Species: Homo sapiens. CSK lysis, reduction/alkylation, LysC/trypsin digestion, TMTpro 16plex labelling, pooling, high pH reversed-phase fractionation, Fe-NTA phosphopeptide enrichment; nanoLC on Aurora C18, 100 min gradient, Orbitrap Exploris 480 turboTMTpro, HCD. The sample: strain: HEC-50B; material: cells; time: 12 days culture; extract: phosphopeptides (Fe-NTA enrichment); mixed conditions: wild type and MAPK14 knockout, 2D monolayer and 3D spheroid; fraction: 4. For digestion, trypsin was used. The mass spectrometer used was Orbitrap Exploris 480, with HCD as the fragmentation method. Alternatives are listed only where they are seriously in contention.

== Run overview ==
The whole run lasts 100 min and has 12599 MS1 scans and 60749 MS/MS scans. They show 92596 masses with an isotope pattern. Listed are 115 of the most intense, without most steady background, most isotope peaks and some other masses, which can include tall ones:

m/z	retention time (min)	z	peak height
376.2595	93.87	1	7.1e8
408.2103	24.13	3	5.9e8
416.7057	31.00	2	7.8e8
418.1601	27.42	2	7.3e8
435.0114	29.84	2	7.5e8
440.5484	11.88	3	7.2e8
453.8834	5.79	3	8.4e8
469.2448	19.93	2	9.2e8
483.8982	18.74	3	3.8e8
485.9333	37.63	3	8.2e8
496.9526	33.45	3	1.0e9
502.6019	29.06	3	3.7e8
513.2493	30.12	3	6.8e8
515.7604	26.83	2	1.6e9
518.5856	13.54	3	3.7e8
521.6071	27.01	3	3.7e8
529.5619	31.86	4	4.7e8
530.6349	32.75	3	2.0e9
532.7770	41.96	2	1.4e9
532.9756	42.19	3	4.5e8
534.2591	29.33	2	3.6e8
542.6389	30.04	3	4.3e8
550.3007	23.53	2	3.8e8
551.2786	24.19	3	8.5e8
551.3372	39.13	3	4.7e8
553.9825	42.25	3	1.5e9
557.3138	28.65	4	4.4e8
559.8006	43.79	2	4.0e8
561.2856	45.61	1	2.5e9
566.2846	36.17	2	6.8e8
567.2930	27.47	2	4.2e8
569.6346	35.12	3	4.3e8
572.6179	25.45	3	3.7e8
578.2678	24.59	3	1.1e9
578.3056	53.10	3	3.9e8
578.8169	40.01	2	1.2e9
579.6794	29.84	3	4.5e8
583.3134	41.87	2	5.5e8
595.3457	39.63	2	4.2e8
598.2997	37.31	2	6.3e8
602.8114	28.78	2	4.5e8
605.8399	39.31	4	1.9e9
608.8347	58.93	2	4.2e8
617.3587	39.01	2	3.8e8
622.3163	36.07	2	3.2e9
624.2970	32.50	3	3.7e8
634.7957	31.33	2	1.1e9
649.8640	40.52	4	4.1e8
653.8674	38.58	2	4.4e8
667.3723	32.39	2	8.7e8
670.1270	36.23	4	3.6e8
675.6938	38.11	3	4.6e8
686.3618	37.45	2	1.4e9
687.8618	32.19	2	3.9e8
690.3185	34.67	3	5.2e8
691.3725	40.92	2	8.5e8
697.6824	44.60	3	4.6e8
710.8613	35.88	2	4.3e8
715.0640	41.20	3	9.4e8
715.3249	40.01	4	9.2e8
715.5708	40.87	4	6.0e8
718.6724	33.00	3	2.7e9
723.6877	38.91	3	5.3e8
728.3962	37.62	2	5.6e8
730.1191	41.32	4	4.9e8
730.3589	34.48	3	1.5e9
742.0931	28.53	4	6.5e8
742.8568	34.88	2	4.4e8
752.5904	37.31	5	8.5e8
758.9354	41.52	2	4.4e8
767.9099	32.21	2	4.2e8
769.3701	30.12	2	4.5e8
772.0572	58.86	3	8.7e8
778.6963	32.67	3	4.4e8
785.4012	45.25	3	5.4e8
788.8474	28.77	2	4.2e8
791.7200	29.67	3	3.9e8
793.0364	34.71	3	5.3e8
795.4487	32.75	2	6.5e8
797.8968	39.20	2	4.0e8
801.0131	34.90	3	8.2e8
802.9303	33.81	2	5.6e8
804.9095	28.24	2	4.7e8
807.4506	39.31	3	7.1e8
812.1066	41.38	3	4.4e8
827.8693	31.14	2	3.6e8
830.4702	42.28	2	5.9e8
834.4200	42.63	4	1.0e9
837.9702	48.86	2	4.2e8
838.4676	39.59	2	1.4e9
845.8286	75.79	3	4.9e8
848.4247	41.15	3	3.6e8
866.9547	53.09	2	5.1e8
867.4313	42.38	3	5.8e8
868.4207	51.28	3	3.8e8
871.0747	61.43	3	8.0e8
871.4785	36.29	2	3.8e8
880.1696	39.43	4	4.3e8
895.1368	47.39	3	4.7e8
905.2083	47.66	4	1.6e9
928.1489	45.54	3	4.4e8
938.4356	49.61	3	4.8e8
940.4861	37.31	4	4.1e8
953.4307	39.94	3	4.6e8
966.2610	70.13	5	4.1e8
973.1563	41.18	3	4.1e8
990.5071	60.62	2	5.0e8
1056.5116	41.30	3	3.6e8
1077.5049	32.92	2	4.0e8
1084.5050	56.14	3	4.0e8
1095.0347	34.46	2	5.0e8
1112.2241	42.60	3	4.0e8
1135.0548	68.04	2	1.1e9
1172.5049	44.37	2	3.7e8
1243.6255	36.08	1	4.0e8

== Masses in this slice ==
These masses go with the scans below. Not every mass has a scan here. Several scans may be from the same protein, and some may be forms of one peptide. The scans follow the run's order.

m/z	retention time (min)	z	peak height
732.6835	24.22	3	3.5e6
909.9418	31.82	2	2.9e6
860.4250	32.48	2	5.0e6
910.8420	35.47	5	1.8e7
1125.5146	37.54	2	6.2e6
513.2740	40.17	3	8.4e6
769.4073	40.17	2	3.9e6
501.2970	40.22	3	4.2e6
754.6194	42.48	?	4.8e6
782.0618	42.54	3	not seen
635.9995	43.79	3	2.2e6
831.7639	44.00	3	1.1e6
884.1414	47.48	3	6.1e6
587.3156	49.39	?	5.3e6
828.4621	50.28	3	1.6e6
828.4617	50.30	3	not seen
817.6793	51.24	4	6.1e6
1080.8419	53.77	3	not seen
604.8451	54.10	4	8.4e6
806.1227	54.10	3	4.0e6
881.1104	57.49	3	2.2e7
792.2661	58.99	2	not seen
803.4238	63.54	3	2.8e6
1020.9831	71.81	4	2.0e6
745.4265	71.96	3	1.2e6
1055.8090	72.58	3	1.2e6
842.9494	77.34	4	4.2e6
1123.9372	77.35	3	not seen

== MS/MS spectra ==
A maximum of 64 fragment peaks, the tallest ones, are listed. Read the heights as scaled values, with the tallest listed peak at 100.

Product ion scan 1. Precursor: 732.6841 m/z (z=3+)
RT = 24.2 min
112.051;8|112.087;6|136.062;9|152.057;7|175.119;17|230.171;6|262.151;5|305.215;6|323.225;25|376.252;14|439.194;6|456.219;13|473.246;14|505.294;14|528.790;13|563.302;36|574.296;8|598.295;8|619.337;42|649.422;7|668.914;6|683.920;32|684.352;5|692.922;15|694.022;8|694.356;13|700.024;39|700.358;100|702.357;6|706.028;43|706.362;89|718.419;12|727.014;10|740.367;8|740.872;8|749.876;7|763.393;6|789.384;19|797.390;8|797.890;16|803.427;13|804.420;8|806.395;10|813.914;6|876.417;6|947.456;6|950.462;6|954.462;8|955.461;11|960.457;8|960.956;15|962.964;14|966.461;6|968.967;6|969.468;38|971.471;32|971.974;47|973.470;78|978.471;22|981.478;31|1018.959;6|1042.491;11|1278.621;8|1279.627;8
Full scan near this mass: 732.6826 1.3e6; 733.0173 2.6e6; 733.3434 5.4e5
Peaks accounted for:
112.087,imm R-NH3
175.119,y1+
262.151,y2+
305.215,whole tag
376.252,b1+
456.219,y4-NH3+
473.246,y4+
505.294,b2+
528.790,b7++
563.302,b8-H3PO4++
574.296,y5+
619.337,b3+
700.024,parent-H3PO4+++
702.357,y6+
727.014,parent-NH3+++
740.367,y14-H3PO4++
740.872,y14-H3PO4++ iso1
789.384,y7+
797.390,y15-H3PO4++
797.890,y15-H3PO4++ iso1
803.427,b5+
876.417,y8+
955.461,y9-H2O+
973.470,y9+
1042.491,y10-H3PO4+
Plausible peptides:
- [TMTpro]-AENPSPRS[Phospho]PSSQTPNSR, 99%

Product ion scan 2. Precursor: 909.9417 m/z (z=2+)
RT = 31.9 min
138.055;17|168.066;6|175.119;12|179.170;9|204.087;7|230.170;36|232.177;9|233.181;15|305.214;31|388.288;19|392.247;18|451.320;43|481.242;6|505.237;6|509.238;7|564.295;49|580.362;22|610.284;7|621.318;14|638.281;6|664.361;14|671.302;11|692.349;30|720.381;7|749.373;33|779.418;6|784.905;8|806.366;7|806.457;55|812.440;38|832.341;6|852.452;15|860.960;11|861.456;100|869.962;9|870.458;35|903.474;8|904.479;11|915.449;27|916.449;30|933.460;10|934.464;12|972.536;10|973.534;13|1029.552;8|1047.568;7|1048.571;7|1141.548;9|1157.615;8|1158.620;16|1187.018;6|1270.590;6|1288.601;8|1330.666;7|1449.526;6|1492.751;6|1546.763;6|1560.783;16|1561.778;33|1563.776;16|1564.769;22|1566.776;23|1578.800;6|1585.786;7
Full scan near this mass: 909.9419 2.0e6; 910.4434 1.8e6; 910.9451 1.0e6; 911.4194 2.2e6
Peaks accounted for:
305.214,whole tag
392.247,b1+
451.320,y1+
564.295,b3+
580.362,y2+
621.318,b4+
664.361,a5+
692.349,b5+
749.373,b6+
806.457,y4+
860.960,parent-H3PO4++
915.449,b8-H3PO4+
916.449,b8-H3PO4+ iso1
972.536,y6-H3PO4+
1029.552,y7-H3PO4+
1141.548,b10-H3PO4+
1157.615,y9-H3PO4+
1270.590,b11-H3PO4+
Plausible peptides:
- [TMTpro]-SGDGAGPS[Phospho]PEEK[TMTpro], 99%

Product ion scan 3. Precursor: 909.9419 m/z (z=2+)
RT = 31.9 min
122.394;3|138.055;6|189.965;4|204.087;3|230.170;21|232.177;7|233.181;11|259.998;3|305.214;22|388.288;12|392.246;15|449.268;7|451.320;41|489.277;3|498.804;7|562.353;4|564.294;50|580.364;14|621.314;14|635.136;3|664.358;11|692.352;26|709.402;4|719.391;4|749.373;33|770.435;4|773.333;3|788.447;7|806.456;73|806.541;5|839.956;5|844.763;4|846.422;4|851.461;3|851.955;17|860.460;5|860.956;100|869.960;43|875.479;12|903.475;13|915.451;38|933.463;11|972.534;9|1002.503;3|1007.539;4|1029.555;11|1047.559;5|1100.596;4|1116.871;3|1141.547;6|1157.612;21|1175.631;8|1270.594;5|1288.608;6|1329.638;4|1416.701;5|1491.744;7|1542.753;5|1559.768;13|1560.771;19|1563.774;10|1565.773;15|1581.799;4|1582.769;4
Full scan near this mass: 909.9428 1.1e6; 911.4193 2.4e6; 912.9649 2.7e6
Same precursor as scan 2 and at about the same time. Recurring here: that scan's b1+, b3+, b4+, b5+, b6+, y1+, y2+ and y4+.
Peaks accounted for:
305.214,whole tag
392.246,b1+
449.268,b2+
451.320,y1+
562.353,y2-H2O+
564.294,b3+
580.364,y2+
621.314,b4+
664.358,a5+
692.352,b5+
709.402,y3+
749.373,b6+
788.447,y4-H2O+
806.456,y4+
846.422,b7+
860.956,parent-H3PO4++
875.479,y5-H3PO4+
915.451,b8-H3PO4+
972.534,y6-H3PO4+
1029.555,y7-H3PO4+
1100.596,y8-H3PO4+
1141.547,b10-H3PO4+
1157.612,y9-H3PO4+
1270.594,b11-H3PO4+
Plausible peptides:
- [TMTpro]-SGDGAGPS[Phospho]PEEK[TMTpro], 99%

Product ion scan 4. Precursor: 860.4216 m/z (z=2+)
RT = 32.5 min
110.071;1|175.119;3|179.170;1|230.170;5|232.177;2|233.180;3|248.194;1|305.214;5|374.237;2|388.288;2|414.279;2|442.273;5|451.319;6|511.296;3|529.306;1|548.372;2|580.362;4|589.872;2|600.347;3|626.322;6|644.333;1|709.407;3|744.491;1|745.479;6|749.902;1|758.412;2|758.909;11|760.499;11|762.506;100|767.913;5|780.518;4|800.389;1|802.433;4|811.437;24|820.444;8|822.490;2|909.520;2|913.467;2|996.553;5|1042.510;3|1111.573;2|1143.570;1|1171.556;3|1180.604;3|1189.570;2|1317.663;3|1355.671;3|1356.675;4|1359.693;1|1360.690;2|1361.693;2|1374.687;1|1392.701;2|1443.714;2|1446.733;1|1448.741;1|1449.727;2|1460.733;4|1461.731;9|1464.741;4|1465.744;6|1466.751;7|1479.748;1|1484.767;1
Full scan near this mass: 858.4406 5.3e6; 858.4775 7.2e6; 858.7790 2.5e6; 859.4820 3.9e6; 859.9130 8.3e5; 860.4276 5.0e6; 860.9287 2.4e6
Peaks accounted for:
110.071,imm H
305.214,whole tag
414.279,a1+
442.273,b1+
451.319,y1+
511.296,b2-H3PO4+
580.362,y2+
626.322,b3-H3PO4+
709.407,y3+
800.389,b5-H3PO4+
811.437,parent-H3PO4++
822.490,y4+
909.520,y5+
913.467,b6-H3PO4+
996.553,y6+
1042.510,b7-H3PO4+
1111.573,y7+
1171.556,b8-H3PO4+
1180.604,y8-H3PO4+
Plausible peptides:
- [TMTpro]-HS[Phospho]DSSLEEK[TMTpro], 65%
- [TMTpro]-HSDS[Phospho]SLEEK[TMTpro], 20%

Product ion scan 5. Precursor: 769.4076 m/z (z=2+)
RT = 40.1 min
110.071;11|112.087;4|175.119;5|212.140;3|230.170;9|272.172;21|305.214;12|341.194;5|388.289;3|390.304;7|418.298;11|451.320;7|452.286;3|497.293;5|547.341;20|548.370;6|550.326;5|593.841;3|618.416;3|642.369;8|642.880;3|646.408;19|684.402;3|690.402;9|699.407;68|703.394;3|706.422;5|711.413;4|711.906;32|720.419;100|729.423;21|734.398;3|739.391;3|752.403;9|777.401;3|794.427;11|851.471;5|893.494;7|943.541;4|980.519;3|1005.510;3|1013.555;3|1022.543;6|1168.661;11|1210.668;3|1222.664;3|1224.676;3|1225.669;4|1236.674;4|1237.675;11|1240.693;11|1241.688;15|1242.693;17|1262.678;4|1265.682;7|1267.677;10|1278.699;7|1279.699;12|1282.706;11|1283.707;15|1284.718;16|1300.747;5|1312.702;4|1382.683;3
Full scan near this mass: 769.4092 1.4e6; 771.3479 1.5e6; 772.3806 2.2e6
Peaks accounted for:
112.087,imm R-NH3
175.119,y1+
272.172,y2+
305.214,whole tag
341.194,y3-H3PO4+
390.304,a1+
418.298,b1+
497.293,y4-H3PO4+
547.341,b2+
550.326,b7++
618.416,a3+
646.408,b3+
720.419,parent-H3PO4++
794.427,y7-H3PO4+
893.494,y8-H3PO4+
943.541,b6+
1022.543,y9-H3PO4+
1168.661,b8-H3PO4+
Plausible peptides:
- [TMTpro]-LEVPAERS[Phospho]PR, 99%

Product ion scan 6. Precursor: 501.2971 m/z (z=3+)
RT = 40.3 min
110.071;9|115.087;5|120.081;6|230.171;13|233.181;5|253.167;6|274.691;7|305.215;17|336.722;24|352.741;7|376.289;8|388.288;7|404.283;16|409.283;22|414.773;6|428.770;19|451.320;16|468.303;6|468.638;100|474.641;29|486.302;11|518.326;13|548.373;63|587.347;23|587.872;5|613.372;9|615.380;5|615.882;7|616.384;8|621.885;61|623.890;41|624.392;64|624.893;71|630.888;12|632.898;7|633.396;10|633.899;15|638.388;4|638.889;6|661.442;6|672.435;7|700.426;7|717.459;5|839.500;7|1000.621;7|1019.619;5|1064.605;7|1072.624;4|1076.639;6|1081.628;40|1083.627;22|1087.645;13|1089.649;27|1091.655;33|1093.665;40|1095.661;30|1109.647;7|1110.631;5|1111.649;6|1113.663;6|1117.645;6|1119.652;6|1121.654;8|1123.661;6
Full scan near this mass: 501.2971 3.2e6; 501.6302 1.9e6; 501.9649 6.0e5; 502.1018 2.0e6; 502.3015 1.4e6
Peaks accounted for:
274.691,y2++
305.215,whole tag
352.741,y3++
376.289,a1+
404.283,b1+
409.283,y4++
428.770,b5-H3PO4++
451.320,y1+
468.638,parent-H3PO4+++
518.326,b2+
548.373,y2+
587.347,b3-H3PO4+
700.426,b4-H3PO4+
1000.621,y6-H3PO4+
Plausible peptides:
- [TMTpro]-VNS[Phospho]LRPK[TMTpro], 99%

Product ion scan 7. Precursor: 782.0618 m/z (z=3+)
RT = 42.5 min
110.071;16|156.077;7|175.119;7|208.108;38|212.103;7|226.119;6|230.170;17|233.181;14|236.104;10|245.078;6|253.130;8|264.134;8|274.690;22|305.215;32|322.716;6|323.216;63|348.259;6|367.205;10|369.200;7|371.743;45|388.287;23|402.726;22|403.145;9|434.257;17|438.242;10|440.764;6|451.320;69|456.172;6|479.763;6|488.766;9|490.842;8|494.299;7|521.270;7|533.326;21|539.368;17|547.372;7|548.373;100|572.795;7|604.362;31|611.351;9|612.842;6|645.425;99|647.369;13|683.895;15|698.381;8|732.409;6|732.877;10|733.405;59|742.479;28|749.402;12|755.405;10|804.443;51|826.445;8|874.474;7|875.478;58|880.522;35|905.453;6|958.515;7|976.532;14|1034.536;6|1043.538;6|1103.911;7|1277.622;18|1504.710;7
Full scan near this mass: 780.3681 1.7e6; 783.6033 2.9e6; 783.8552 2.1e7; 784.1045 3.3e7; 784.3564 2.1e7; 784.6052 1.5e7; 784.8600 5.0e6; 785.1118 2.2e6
Peaks accounted for:
245.078,internal ED
274.690,y2++
305.215,whole tag
323.216,y3++
371.743,y4++
403.145,internal TGED
434.257,b1+
451.320,y1+
533.326,b2+
548.373,y2+
604.362,b3+
645.425,y3+
733.405,b4+
742.479,y4+
749.402,parent-H3PO4+++
804.443,b5+
875.478,b6+
958.515,b7-H2O+
976.532,b7+
1277.622,b10+
1504.710,b13-H3PO4+
Plausible peptides:
- [TMTpro]-EVAEAATGEDASS[Phospho]PPPK[TMTpro], 65%
- [TMTpro]-EVAEAATGEDAS[Phospho]SPPPK[TMTpro], 25%

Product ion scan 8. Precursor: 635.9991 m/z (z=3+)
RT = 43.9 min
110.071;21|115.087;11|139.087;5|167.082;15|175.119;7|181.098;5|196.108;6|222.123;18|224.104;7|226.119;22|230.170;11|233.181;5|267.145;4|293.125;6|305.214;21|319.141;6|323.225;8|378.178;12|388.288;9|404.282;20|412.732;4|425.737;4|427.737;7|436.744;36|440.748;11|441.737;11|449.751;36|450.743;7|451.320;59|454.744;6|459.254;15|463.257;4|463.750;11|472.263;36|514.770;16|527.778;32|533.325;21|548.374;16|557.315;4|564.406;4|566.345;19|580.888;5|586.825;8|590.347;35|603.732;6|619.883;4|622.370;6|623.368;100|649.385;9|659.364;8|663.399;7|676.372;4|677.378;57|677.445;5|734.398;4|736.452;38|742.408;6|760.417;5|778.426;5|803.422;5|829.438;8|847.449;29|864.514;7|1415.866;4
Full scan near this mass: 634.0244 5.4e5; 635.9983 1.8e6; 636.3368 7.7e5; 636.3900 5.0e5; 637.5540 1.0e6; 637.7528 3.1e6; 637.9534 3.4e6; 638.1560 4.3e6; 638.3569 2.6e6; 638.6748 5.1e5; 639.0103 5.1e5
Peaks accounted for:
226.119,internal PQ
305.214,whole tag
404.282,b1+
451.320,y1+
533.325,b2+
566.345,y2+
590.347,b3+
623.368,y3+
649.385,a4+
659.364,b4-H2O+
677.378,b4+
736.452,y4+
760.417,b5-H2O+
778.426,b5+
847.449,b6-H3PO4+
864.514,y5+
Plausible peptides:
- [TMTpro]-VEGSTS[Phospho]PQIGDK[TMTpro], 99%

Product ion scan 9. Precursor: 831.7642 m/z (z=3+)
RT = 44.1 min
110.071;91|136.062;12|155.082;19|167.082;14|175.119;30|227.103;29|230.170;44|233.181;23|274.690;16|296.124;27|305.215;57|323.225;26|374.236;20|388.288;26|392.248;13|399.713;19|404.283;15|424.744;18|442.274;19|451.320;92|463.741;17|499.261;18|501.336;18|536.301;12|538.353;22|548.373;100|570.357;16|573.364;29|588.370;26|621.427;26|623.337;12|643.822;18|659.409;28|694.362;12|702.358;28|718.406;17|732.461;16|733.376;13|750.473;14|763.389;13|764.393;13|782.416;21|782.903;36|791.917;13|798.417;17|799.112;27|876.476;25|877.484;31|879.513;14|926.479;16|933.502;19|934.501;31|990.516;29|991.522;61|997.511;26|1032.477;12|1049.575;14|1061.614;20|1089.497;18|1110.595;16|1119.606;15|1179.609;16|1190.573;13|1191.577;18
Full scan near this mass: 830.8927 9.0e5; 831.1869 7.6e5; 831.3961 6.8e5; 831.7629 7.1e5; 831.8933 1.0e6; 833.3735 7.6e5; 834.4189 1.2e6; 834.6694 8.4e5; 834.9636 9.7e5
Peaks accounted for:
110.071,imm H
305.215,whole tag
399.713,b4++
442.274,b1+
451.320,y1+
463.741,b5++
499.261,b6++
621.427,y3+
702.358,b10-H3PO4++
732.461,y4-H2O+
750.473,y4+
798.417,b4+
799.112,parent-H3PO4+++
879.513,y5+
926.479,b5+
997.511,b6+
1061.614,y7-H3PO4+
1110.595,b7+
Plausible peptides:
- [TMTpro]-HNNQQALSHS[Phospho]IEEGLK[TMTpro], 90%
- [TMTpro]-HNNQQALS[Phospho]HSIEEGLK[TMTpro], 5%

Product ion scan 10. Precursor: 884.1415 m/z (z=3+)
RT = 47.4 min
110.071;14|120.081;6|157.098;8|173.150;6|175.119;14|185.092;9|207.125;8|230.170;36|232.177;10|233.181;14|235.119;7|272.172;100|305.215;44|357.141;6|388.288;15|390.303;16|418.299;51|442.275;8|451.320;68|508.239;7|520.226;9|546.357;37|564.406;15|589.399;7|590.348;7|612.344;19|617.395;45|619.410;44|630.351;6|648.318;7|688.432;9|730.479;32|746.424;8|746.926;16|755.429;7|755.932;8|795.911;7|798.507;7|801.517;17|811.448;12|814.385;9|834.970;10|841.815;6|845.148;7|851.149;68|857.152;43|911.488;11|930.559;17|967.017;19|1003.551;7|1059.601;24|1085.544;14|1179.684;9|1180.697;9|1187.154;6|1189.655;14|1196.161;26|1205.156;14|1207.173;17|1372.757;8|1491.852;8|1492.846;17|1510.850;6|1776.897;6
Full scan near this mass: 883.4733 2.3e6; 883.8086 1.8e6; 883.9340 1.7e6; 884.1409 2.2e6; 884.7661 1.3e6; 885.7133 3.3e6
Peaks accounted for:
110.071,imm H
305.215,whole tag
390.303,a1+
418.299,b1+
451.320,y1+
546.357,b2+
589.399,a3+
590.348,y8-H3PO4++
617.395,b3+
619.410,y3+
688.432,y4-H3PO4+
730.479,b4+
746.424,y11-H3PO4++
746.926,y11-H3PO4++ iso1
801.517,b5+
930.559,b6+
1059.601,b7+
1179.684,y8-H3PO4+
1180.697,y8-H3PO4+ iso1
Plausible peptides:
- [TMTpro]-LQALAEEPSQPHTRS[Phospho]PAK[TMTpro] with an M+2 precursor, 90%
- [TMTpro]-LQALAEEPSQPHT[Phospho]RSPAK[TMTpro] with an M+2 precursor, 5%

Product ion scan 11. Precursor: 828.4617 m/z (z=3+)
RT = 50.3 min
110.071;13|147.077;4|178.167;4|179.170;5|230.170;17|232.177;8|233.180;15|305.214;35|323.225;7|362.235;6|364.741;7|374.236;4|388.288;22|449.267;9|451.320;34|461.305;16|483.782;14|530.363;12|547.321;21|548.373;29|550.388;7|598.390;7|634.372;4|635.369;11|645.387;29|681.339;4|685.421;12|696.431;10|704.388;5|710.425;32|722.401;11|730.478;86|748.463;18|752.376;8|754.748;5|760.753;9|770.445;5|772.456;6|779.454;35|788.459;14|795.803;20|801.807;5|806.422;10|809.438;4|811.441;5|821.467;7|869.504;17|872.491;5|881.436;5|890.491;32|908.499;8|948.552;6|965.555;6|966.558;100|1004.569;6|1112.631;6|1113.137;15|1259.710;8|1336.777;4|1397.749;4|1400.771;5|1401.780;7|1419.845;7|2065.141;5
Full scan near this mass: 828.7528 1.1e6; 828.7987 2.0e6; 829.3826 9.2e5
Peaks accounted for:
305.214,whole tag
362.235,b1+
449.267,b2+
451.320,y1+
483.782,y6++
598.390,y2+
635.369,b4+
685.421,y3+
704.388,b5-H2O+
710.425,b9-H3PO4++
722.401,b5+
748.463,y8++
772.456,y4+
795.803,parent-H3PO4+++
821.467,b6+
869.504,y5+
872.491,y10-H2O++
890.491,b7-H3PO4+
948.552,y6-H2O+
966.558,y6+
1419.845,b9-H3PO4+
Plausible peptides:
- [TMTpro]-GSVSSVS[Phospho]PK[TMTpro]PPSSFK[TMTpro], 99%

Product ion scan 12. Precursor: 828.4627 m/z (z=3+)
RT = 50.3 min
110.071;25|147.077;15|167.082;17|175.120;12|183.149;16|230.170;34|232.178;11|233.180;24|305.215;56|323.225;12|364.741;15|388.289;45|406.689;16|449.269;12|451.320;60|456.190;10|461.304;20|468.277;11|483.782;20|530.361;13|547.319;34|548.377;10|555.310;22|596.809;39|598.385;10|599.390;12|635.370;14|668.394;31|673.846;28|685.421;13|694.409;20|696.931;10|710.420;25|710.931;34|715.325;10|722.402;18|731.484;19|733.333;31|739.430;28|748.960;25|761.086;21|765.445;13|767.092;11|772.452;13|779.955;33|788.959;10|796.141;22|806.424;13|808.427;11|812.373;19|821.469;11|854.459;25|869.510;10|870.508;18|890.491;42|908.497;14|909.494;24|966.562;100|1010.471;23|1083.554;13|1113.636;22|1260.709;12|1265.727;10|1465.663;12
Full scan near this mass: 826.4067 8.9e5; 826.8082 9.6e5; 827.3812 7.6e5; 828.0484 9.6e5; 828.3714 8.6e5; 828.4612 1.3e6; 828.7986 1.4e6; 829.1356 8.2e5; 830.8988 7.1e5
The same precursor as scan 11 and at about the same time. Shared peaks include scan 11's b6+, y1+, y2+, y3+, y4+, y5+, y6+ and y6++.
Peaks accounted for:
305.215,whole tag
449.269,b2+
451.320,y1+
483.782,y6++
598.385,y2+
635.370,b4+
668.394,y3-NH3+
685.421,y3+
694.409,a5+
710.420,b9-H3PO4++
722.402,b5+
772.452,y4+
821.469,b6+
869.510,y5+
890.491,b7-H3PO4+
966.562,y6+
Plausible peptides:
- [TMTpro]-GSVSSVS[Phospho]PK[TMTpro]PPSSFK[TMTpro], 99%

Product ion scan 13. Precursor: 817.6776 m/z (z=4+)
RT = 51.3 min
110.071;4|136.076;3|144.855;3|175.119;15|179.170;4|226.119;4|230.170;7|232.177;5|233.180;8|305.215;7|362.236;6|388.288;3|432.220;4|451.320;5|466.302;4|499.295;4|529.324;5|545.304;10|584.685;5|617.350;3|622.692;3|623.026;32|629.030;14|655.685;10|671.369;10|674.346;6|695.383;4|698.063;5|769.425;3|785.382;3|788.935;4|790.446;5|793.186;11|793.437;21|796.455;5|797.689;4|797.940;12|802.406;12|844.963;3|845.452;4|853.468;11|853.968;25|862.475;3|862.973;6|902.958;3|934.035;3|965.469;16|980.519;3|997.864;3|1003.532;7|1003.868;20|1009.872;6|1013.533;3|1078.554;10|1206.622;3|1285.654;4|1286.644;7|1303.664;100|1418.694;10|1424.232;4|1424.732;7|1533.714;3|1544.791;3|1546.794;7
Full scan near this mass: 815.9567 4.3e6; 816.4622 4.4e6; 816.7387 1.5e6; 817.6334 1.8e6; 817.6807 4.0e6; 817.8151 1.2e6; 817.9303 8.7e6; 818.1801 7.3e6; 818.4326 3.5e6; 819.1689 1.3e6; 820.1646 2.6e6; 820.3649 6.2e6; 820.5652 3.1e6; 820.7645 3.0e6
Peaks accounted for:
110.071,imm H
136.076,imm Y
175.119,y1+
226.119,internal PQ
305.215,whole tag
362.236,b1+
432.220,y3+
466.302,b3++
499.295,b2+
529.324,b5-H3PO4++
545.304,y4+
655.685,b9+++
674.346,y5+
785.382,y6-NH3+
793.186,parent-H3PO4++++
793.437,parent-H3PO4++++ iso1
802.406,y6+
934.035,b9-H3PO4++
965.469,y7+
1078.554,y8+
1206.622,y9+
1285.654,b6-NH3+
1286.644,y10-NH3+
1303.664,y10+
1418.694,y11+
1533.714,y12+
Plausible peptides:
- [TMTpro]-GHK[TMTpro]GS[Phospho]FK[TMTpro]DDPQLYQEIQER, 99%

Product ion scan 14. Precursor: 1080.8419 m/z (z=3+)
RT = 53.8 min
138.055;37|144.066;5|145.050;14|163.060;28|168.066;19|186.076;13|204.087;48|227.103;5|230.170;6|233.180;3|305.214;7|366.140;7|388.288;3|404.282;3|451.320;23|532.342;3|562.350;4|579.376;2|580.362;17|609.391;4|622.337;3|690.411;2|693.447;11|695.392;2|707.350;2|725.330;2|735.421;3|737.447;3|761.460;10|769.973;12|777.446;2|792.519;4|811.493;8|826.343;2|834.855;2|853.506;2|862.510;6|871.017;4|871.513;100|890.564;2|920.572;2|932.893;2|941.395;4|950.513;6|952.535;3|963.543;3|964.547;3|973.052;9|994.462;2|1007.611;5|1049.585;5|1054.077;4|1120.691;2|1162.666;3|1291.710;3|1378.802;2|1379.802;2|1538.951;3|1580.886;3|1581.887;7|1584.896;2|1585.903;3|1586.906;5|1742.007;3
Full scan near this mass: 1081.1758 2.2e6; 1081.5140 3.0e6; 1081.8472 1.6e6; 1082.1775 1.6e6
Peaks accounted for:
305.214,whole tag
451.320,y1+
562.350,y2-NH3+
579.376,y2+
690.411,b4+
737.447,y4+
777.446,b5+
963.543,y6+
964.547,y6+ iso1
Plausible peptides:
- [TMTpro]-GLNTSQESDDDILDESSS[Phospho]PEGTQK[TMTpro], 50%
- [TMTpro]-GLNTSQESDDDILDES[Phospho]SSPEGTQK[TMTpro], 15%
- [TMTpro]-GLNTSQESDDDILDESS[Phospho]SPEGTQK[TMTpro], 15%
- [TMTpro]-GLNTSQES[Phospho]DDDILDESSSPEGTQK[TMTpro], 5%

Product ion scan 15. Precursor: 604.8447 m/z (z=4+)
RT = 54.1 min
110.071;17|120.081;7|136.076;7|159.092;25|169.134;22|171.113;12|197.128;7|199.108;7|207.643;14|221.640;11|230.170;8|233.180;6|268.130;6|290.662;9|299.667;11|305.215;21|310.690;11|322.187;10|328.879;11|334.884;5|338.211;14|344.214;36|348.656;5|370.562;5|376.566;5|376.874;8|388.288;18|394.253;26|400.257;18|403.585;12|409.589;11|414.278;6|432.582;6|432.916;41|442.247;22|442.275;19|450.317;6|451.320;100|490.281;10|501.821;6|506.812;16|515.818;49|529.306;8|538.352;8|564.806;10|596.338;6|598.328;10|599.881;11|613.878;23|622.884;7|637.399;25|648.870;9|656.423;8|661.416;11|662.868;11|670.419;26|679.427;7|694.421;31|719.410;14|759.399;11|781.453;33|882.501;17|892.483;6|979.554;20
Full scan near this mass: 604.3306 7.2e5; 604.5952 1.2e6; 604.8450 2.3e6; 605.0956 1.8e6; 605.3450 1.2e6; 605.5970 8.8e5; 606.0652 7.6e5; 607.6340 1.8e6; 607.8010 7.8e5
Peaks accounted for:
110.071,imm H
159.092,imm W
169.134,internal PV-CO
171.113,internal PT-CO
197.128,internal PV
199.108,internal PT
221.640,b1++
299.667,b3-H3PO4++
305.215,whole tag
310.690,y2-NH3++
348.656,b3++
376.874,b4+++
414.278,a1+
442.247,b6+++
442.275,b1+
451.320,y1+
490.281,y6++
515.818,b4-H3PO4++
529.306,b2+
564.806,b4++
598.328,b3-H3PO4+
613.878,b6-H3PO4++
637.399,y2+
662.868,b6++
670.419,b7-H3PO4++
694.421,y3+
719.410,b7++
781.453,y4+
882.501,y5+
979.554,y6+
Plausible peptides:
- [TMTpro]-HSS[Phospho]K[TMTpro]PVLPTSGWK[TMTpro], 95%

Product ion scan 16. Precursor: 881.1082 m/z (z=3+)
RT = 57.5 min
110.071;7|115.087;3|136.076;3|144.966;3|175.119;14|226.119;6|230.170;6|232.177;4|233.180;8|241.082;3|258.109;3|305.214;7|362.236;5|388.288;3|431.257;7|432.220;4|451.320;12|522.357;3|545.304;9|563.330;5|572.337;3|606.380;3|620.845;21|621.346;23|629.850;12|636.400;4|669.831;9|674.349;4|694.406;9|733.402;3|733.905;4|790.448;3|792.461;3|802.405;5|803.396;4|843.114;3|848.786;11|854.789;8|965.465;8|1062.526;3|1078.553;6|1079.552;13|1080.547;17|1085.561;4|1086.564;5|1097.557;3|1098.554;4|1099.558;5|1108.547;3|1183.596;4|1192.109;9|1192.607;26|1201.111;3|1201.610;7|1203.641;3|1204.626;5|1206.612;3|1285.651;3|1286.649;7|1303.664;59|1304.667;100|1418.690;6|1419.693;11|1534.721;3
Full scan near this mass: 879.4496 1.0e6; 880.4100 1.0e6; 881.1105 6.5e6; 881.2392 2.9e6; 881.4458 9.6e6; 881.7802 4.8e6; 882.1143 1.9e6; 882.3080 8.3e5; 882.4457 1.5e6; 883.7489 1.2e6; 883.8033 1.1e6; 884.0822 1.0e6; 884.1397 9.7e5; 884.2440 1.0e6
Relative to scan 13, the neutral mass is about 626.38 Da lighter. Shared peaks include scan 13's y4+, y5+, y6+, y7+, y8+, y9+, y10+ and y11+.
Peaks accounted for:
136.076,imm Y
175.119,y1+
305.214,whole tag
362.236,b1+
431.257,b2-H3PO4+
432.220,y3+
545.304,y4+
563.330,b5-H3PO4++
620.845,b6-H3PO4++
621.346,b6-H3PO4++ iso1
669.831,b6++
674.349,y5+
733.402,b8-H3PO4++
733.905,b8-H3PO4++ iso1
802.405,y6+
965.465,y7+
1078.553,y8+
1206.612,y9+
1285.651,y10-H2O+
1303.664,y10+
1418.690,y11+
Plausible peptides:
- [TMTpro]-GS[Phospho]FK[TMTpro]DDPQLYQEIQER, 99%

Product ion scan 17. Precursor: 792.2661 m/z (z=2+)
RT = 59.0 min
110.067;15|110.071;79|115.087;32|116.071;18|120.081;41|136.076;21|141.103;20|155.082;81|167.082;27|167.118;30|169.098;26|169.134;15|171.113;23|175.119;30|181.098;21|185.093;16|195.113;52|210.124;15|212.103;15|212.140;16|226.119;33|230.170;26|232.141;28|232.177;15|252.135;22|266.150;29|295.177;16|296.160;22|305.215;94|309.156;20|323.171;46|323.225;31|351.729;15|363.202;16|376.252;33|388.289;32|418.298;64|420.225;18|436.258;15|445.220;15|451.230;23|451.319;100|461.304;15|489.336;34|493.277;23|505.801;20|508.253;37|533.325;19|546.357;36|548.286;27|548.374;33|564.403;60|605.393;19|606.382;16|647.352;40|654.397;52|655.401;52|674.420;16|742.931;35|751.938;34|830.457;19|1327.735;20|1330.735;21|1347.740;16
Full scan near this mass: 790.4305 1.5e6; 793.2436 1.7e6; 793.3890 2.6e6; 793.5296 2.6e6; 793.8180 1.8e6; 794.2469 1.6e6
Peaks accounted for: nothing assigned
Plausible peptides: unidentified

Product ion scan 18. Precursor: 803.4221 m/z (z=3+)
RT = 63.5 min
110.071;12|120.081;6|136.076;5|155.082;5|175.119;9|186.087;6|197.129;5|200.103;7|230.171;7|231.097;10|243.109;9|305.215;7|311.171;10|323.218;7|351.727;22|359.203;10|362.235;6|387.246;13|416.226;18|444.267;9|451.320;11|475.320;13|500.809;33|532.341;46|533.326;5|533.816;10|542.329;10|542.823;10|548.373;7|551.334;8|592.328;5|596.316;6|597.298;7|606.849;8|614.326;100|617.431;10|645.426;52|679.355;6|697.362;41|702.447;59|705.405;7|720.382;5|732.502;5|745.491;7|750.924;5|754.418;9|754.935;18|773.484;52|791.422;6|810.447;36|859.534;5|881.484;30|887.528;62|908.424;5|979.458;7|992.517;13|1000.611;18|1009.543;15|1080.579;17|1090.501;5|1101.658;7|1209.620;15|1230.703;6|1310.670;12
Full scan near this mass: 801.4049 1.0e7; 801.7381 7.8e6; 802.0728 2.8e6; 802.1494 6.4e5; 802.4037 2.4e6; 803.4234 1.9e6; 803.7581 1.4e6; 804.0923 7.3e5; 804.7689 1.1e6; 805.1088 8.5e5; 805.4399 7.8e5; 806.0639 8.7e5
Peaks accounted for:
155.082,internal GP
175.119,y1+
186.087,internal AN
200.103,y4-NH3++
231.097,internal TE
243.109,internal GAN
305.215,whole tag
359.203,y3+
362.235,b1+
416.226,y4+
475.320,b2+
532.341,b3+
596.316,y6-H2O+
597.298,y6-NH3+
614.326,y6+
617.431,a4+
645.426,b4+
697.362,y7-H3PO4+
702.447,b5+
745.491,a6+
773.484,b6+
810.447,y8-H3PO4+
859.534,a7+
881.484,y9-H3PO4+
887.528,b7+
908.424,y8+
979.458,y9+
1000.611,b8+
1009.543,y10-H3PO4+
1080.579,y11-H3PO4+
1090.501,y10-NH3+
1101.658,b9+
1209.620,y12-H3PO4+
1230.703,b10+
1310.670,y13-H3PO4+
Plausible peptides:
- [TMTpro]-GLGLGANLTEAQALT[Phospho]PTGPSR, 99%

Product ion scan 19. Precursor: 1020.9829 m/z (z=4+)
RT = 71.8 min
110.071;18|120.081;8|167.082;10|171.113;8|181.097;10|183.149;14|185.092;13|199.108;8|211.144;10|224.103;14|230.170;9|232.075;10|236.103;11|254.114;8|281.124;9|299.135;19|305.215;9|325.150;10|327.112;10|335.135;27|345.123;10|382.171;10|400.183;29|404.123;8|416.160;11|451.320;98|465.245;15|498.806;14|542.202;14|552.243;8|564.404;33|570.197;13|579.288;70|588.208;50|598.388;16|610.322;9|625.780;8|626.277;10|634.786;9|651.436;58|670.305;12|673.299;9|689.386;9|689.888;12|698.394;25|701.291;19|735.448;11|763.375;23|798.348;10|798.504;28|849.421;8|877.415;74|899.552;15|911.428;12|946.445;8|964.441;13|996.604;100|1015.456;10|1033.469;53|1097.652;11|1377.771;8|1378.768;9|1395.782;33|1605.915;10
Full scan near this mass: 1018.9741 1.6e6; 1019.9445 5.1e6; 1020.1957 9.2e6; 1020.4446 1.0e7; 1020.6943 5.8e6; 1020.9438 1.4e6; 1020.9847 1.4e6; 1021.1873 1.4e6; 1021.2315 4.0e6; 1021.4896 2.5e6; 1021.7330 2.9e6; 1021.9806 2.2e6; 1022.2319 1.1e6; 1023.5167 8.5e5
Peaks accounted for:
120.081,imm F
167.082,internal PS-H2O
171.113,internal TP-CO
181.097,internal TP-H2O
183.149,internal LP-CO
185.092,internal PS
199.108,internal TP
211.144,internal LP
232.075,internal AC[Carbamidomethyl]
281.124,internal NPS-H2O
299.135,internal NPS
305.215,whole tag
327.112,internal PSC[Carbamidomethyl]-H2O
345.123,internal PSC[Carbamidomethyl]
400.183,internal PSNT
404.123,internal C[Carbamidomethyl]AGD
416.160,internal C[Carbamidomethyl]APS
451.320,y1+
465.245,b1+
498.806,y6++
564.404,y2+
579.288,b2+
588.208,internal PSC[Carbamidomethyl]AGD
610.322,internal PLPSNT
651.436,y3+
689.386,y10-H2O++
689.888,y10-H2O++ iso1
698.394,y10++
763.375,b4+
798.504,y4+
849.421,a5+
877.415,b5+
899.552,y5+
946.445,b6-H2O+
964.441,b6+
996.604,y6+
1033.469,b7-H3PO4+
1097.652,y7+
1377.771,y10-H2O+
1378.768,y10-H2O+ iso1
1395.782,y10+
1605.915,y12+
Plausible peptides:
- [TMTpro]-C[Carbamidomethyl]NPSNSS[Phospho]PSSAAC[Carbamidomethyl]APSC[Carbamidomethyl]AGDLPLPSNTPTFSIK[TMTpro], 75%
- [TMTpro]-C[Carbamidomethyl]NPSNSSPSS[Phospho]AAC[Carbamidomethyl]APSC[Carbamidomethyl]AGDLPLPSNTPTFSIK[TMTpro], 5%

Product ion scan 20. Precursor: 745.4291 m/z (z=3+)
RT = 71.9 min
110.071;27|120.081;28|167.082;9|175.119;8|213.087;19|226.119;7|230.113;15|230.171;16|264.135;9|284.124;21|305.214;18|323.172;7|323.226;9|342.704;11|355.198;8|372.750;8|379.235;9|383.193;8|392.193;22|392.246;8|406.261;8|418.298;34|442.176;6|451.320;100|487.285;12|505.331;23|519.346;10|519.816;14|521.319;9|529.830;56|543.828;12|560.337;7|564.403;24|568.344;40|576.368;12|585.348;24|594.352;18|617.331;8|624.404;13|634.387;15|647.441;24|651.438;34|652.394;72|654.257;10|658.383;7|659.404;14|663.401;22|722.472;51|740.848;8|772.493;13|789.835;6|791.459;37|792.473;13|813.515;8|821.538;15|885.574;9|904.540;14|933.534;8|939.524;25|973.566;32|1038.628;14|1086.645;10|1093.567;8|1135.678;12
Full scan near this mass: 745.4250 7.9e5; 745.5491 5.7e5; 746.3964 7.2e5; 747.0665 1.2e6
Peaks accounted for:
305.214,whole tag
418.298,b1+
451.320,y1+
519.346,b2+
564.403,y2+
576.368,b3+
651.438,y3+
663.401,b4+
722.472,y4+
791.459,b5+
821.538,y5+
904.540,b6+
973.566,b7-H3PO4+
1086.645,b8-H3PO4+
Plausible peptides:
- [TMTpro]-LTGSQLS[Phospho]ITQVASIK[TMTpro], 98%

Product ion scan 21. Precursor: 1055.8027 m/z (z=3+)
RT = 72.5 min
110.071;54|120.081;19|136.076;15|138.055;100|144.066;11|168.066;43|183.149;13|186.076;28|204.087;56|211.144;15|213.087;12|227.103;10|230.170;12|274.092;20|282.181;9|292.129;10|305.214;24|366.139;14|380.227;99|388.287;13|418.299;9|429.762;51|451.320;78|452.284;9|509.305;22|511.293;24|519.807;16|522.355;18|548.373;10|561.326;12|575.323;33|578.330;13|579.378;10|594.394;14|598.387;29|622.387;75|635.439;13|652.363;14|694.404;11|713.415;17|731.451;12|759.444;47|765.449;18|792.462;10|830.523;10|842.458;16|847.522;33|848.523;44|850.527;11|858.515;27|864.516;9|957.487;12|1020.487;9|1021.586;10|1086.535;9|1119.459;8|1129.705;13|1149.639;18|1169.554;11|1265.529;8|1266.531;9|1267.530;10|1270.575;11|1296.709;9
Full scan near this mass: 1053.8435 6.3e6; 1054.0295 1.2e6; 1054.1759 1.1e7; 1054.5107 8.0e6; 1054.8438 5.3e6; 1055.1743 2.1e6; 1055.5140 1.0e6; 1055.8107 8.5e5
Peaks accounted for:
110.071,imm H
120.081,imm F
136.076,imm Y
227.103,internal PE
292.129,internal YQ
305.214,whole tag
380.227,b4++
429.762,b5++
451.320,y1+
452.284,b1+
509.305,b2+
511.293,b6++
575.323,b7++
594.394,a3+
598.387,y2+
622.387,b3+
713.415,y3+
731.451,a4+
759.444,b4+
830.523,a5+
842.458,y4+
858.515,b5+
957.487,y5+
1021.586,b6+
1086.535,y6+
1149.639,b7+
1270.575,y8-H3PO4+
1296.709,b8+
Plausible peptides:
- [TMTpro]-FGIHVYQFPEC[Carbamidomethyl]DS[Phospho]DEDEDFK[TMTpro], 99%

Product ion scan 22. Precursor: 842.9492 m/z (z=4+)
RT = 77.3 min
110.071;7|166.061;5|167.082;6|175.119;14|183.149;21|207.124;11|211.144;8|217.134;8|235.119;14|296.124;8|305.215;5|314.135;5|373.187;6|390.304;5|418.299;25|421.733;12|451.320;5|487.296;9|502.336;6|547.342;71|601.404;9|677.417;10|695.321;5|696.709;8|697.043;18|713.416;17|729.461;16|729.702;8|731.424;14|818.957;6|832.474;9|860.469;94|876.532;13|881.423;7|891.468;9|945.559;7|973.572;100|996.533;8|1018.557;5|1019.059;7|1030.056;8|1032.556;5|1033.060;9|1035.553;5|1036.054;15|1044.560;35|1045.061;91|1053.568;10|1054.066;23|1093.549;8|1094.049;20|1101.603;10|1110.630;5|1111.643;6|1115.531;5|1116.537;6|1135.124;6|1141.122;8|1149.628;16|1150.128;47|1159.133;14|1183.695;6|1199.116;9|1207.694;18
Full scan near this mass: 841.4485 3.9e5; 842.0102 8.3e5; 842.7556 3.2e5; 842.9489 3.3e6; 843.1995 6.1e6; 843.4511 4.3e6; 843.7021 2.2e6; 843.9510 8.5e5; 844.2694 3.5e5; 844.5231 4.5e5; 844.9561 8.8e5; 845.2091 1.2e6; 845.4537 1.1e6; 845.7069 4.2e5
Peaks accounted for:
110.071,imm H
175.119,y1+
183.149,internal LP-CO
207.124,internal PH-CO
211.144,internal LP
235.119,internal PH
296.124,internal EPS-H2O
305.215,whole tag
314.135,internal EPS
373.187,internal PFQ
390.304,a1+
418.299,b1+
487.296,y8++
502.336,y4+
547.342,b2+
601.404,y5+
713.416,b4-H2O+
729.461,y6+
731.424,b4+
832.474,a5+
860.469,b5+
876.532,y7+
1032.556,b18-H3PO4++
1033.060,b18-H3PO4++ iso1
1044.560,y20-H3PO4++
1093.549,y20++
1094.049,y20++ iso1
1183.695,b8+
1207.694,y10+
Plausible peptides:
- [TMTpro]-IEPSELPLPGGGNRS[Phospho]SSVPHPFQVTLLR, 35%
- [TMTpro]-IEPSELPLPGGGNRSS[Phospho]SVPHPFQVTLLR, 30%
- [TMTpro]-IEPSELPLPGGGNRSSS[Phospho]VPHPFQVTLLR, 30%

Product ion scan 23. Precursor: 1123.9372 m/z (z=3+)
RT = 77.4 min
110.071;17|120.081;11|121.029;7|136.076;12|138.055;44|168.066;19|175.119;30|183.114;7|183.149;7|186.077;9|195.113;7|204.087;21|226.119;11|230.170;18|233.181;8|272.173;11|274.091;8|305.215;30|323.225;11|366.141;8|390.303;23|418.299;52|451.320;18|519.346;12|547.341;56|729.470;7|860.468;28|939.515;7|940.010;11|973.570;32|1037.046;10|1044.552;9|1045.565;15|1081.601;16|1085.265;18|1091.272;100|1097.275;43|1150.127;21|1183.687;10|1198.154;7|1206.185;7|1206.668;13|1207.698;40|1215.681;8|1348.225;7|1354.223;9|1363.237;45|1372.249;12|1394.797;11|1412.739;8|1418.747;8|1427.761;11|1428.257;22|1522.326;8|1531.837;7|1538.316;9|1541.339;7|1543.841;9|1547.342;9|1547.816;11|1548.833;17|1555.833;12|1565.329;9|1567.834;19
Peaks accounted for:
110.071,imm H
120.081,imm F
175.119,y1+
305.215,whole tag
390.303,a1+
418.299,b1+
519.346,a2+
547.341,b2+
729.470,y6+
860.468,b5+
939.515,b16-H3PO4++
940.010,b16-H3PO4++ iso1
973.570,b6+
1044.552,y20-H3PO4++
1183.687,b8+
1198.154,b21-H3PO4++
1206.185,y23-H3PO4++
1207.698,y10+
1394.797,b11+
1548.833,b13-NH3+
Plausible peptides:
- [TMTpro]-IEPSELPLPGGGNRSS[Phospho]SVPHPFQVTLLR with an M+1 precursor, 40%
- [TMTpro]-IEPSELPLPGGGNRS[Phospho]SSVPHPFQVTLLR with an M+1 precursor, 35%
- [TMTpro]-IEPSELPLPGGGNRSSS[Phospho]VPHPFQVTLLR with an M+1 precursor, 10%
- [TMTpro]-IEPSELPLPGGGN[Deamidated]RS[Phospho]SSVPHPFQVTLLR, 5%

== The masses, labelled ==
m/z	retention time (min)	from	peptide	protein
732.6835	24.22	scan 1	[TMTpro]-AENPSPRS[Phospho]PSSQTPNSR	DTL
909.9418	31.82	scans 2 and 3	[TMTpro]-SGDGAGPS[Phospho]PEEK[TMTpro]	GPKOW
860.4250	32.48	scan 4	[TMTpro]-HS[Phospho]DSSLEEK[TMTpro] (site uncertain)	ARHGEF16
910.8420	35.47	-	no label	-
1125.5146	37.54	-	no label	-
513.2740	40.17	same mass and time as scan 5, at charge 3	[TMTpro]-LEVPAERS[Phospho]PR	a variant or close relative of RASAL2
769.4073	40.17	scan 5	[TMTpro]-LEVPAERS[Phospho]PR	a variant or close relative of RASAL2
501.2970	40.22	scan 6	[TMTpro]-VNS[Phospho]LRPK[TMTpro]	GPKOW
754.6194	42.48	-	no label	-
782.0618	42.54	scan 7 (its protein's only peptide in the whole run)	[TMTpro]-EVAEAATGEDASS[Phospho]PPPK[TMTpro] (site uncertain)	VAT1 (rests on one peptide)
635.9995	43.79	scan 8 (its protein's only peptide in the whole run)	[TMTpro]-VEGSTS[Phospho]PQIGDK[TMTpro]	CSDE1 (rests on one peptide)
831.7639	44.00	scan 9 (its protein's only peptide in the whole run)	[TMTpro]-HNNQQALSHS[Phospho]IEEGLK[TMTpro] (site uncertain)	RNF2 (rests on one peptide)
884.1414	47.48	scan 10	[TMTpro]-LQALAEEPSQPHTRS[Phospho]PAK[TMTpro] with an M+2 precursor (site uncertain)	ARHGEF16
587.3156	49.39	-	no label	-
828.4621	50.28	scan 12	[TMTpro]-GSVSSVS[Phospho]PK[TMTpro]PPSSFK[TMTpro]	DTL
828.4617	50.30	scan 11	[TMTpro]-GSVSSVS[Phospho]PK[TMTpro]PPSSFK[TMTpro]	DTL
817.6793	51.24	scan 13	[TMTpro]-GHK[TMTpro]GS[Phospho]FK[TMTpro]DDPQLYQEIQER	ARHGEF16
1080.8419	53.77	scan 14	[TMTpro]-GLNTSQESDDDILDESSS[Phospho]PEGTQK[TMTpro] (site uncertain)	ARHGEF16
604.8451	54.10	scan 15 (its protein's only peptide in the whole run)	[TMTpro]-HSS[Phospho]K[TMTpro]PVLPTSGWK[TMTpro]	MTMR12 (rests on one peptide)
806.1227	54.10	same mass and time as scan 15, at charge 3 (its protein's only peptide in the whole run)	[TMTpro]-HSS[Phospho]K[TMTpro]PVLPTSGWK[TMTpro]	MTMR12 (rests on one peptide)
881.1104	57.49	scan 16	[TMTpro]-GS[Phospho]FK[TMTpro]DDPQLYQEIQER	ARHGEF16
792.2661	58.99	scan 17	no label	-
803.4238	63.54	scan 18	[TMTpro]-GLGLGANLTEAQALT[Phospho]PTGPSR	GPKOW
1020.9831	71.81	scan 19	[TMTpro]-C[Carbamidomethyl]NPSNSS[Phospho]PSSAAC[Carbamidomethyl]APSC[Carbamidomethyl]AGDLPLPSNTPTFSIK[TMTpro] (uncertain)	DTL, if the peptide is right
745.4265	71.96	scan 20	[TMTpro]-LTGSQLS[Phospho]ITQVASIK[TMTpro]	RASAL2
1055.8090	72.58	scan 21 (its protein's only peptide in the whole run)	[TMTpro]-FGIHVYQFPEC[Carbamidomethyl]DS[Phospho]DEDEDFK[TMTpro]	SEPTIN5 (rests on one peptide)
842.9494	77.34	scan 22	[TMTpro]-IEPSELPLPGGGNRS[Phospho]SSVPHPFQVTLLR (site uncertain)	ARHGEF16
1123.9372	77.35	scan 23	[TMTpro]-IEPSELPLPGGGNRSS[Phospho]SVPHPFQVTLLR with an M+1 precursor (modification uncertain)	ARHGEF16

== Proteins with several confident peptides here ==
- Scans 1, 11 and 12: 2 peptides of Denticleless protein homolog (DTL, Q9NZJ0). These scans cover residues 484-498 and 672-688 of its 730 residues. Scan 19 may belong here too.
- Scans 2, 3, 6 and 18: 3 peptides of G-patch domain and KOW motifs-containing protein (GPKOW, Q92917). These scans cover residues 35-46 and 195-222 of its 476 residues.
- Scans 4, 10, 13, 14, 16, 22 and 23: 6 peptides of Rho guanine nucleotide exchange factor 16 (ARHGEF16, Q5VV41). These scans cover residues 5-13, 177-194, 204-246 and 562-589 of its 709 residues.
- Scans 5 and 20: 2 peptides of Ras GTPase-activating protein nGAP (RASAL2, Q9UJF2) or of its close relatives.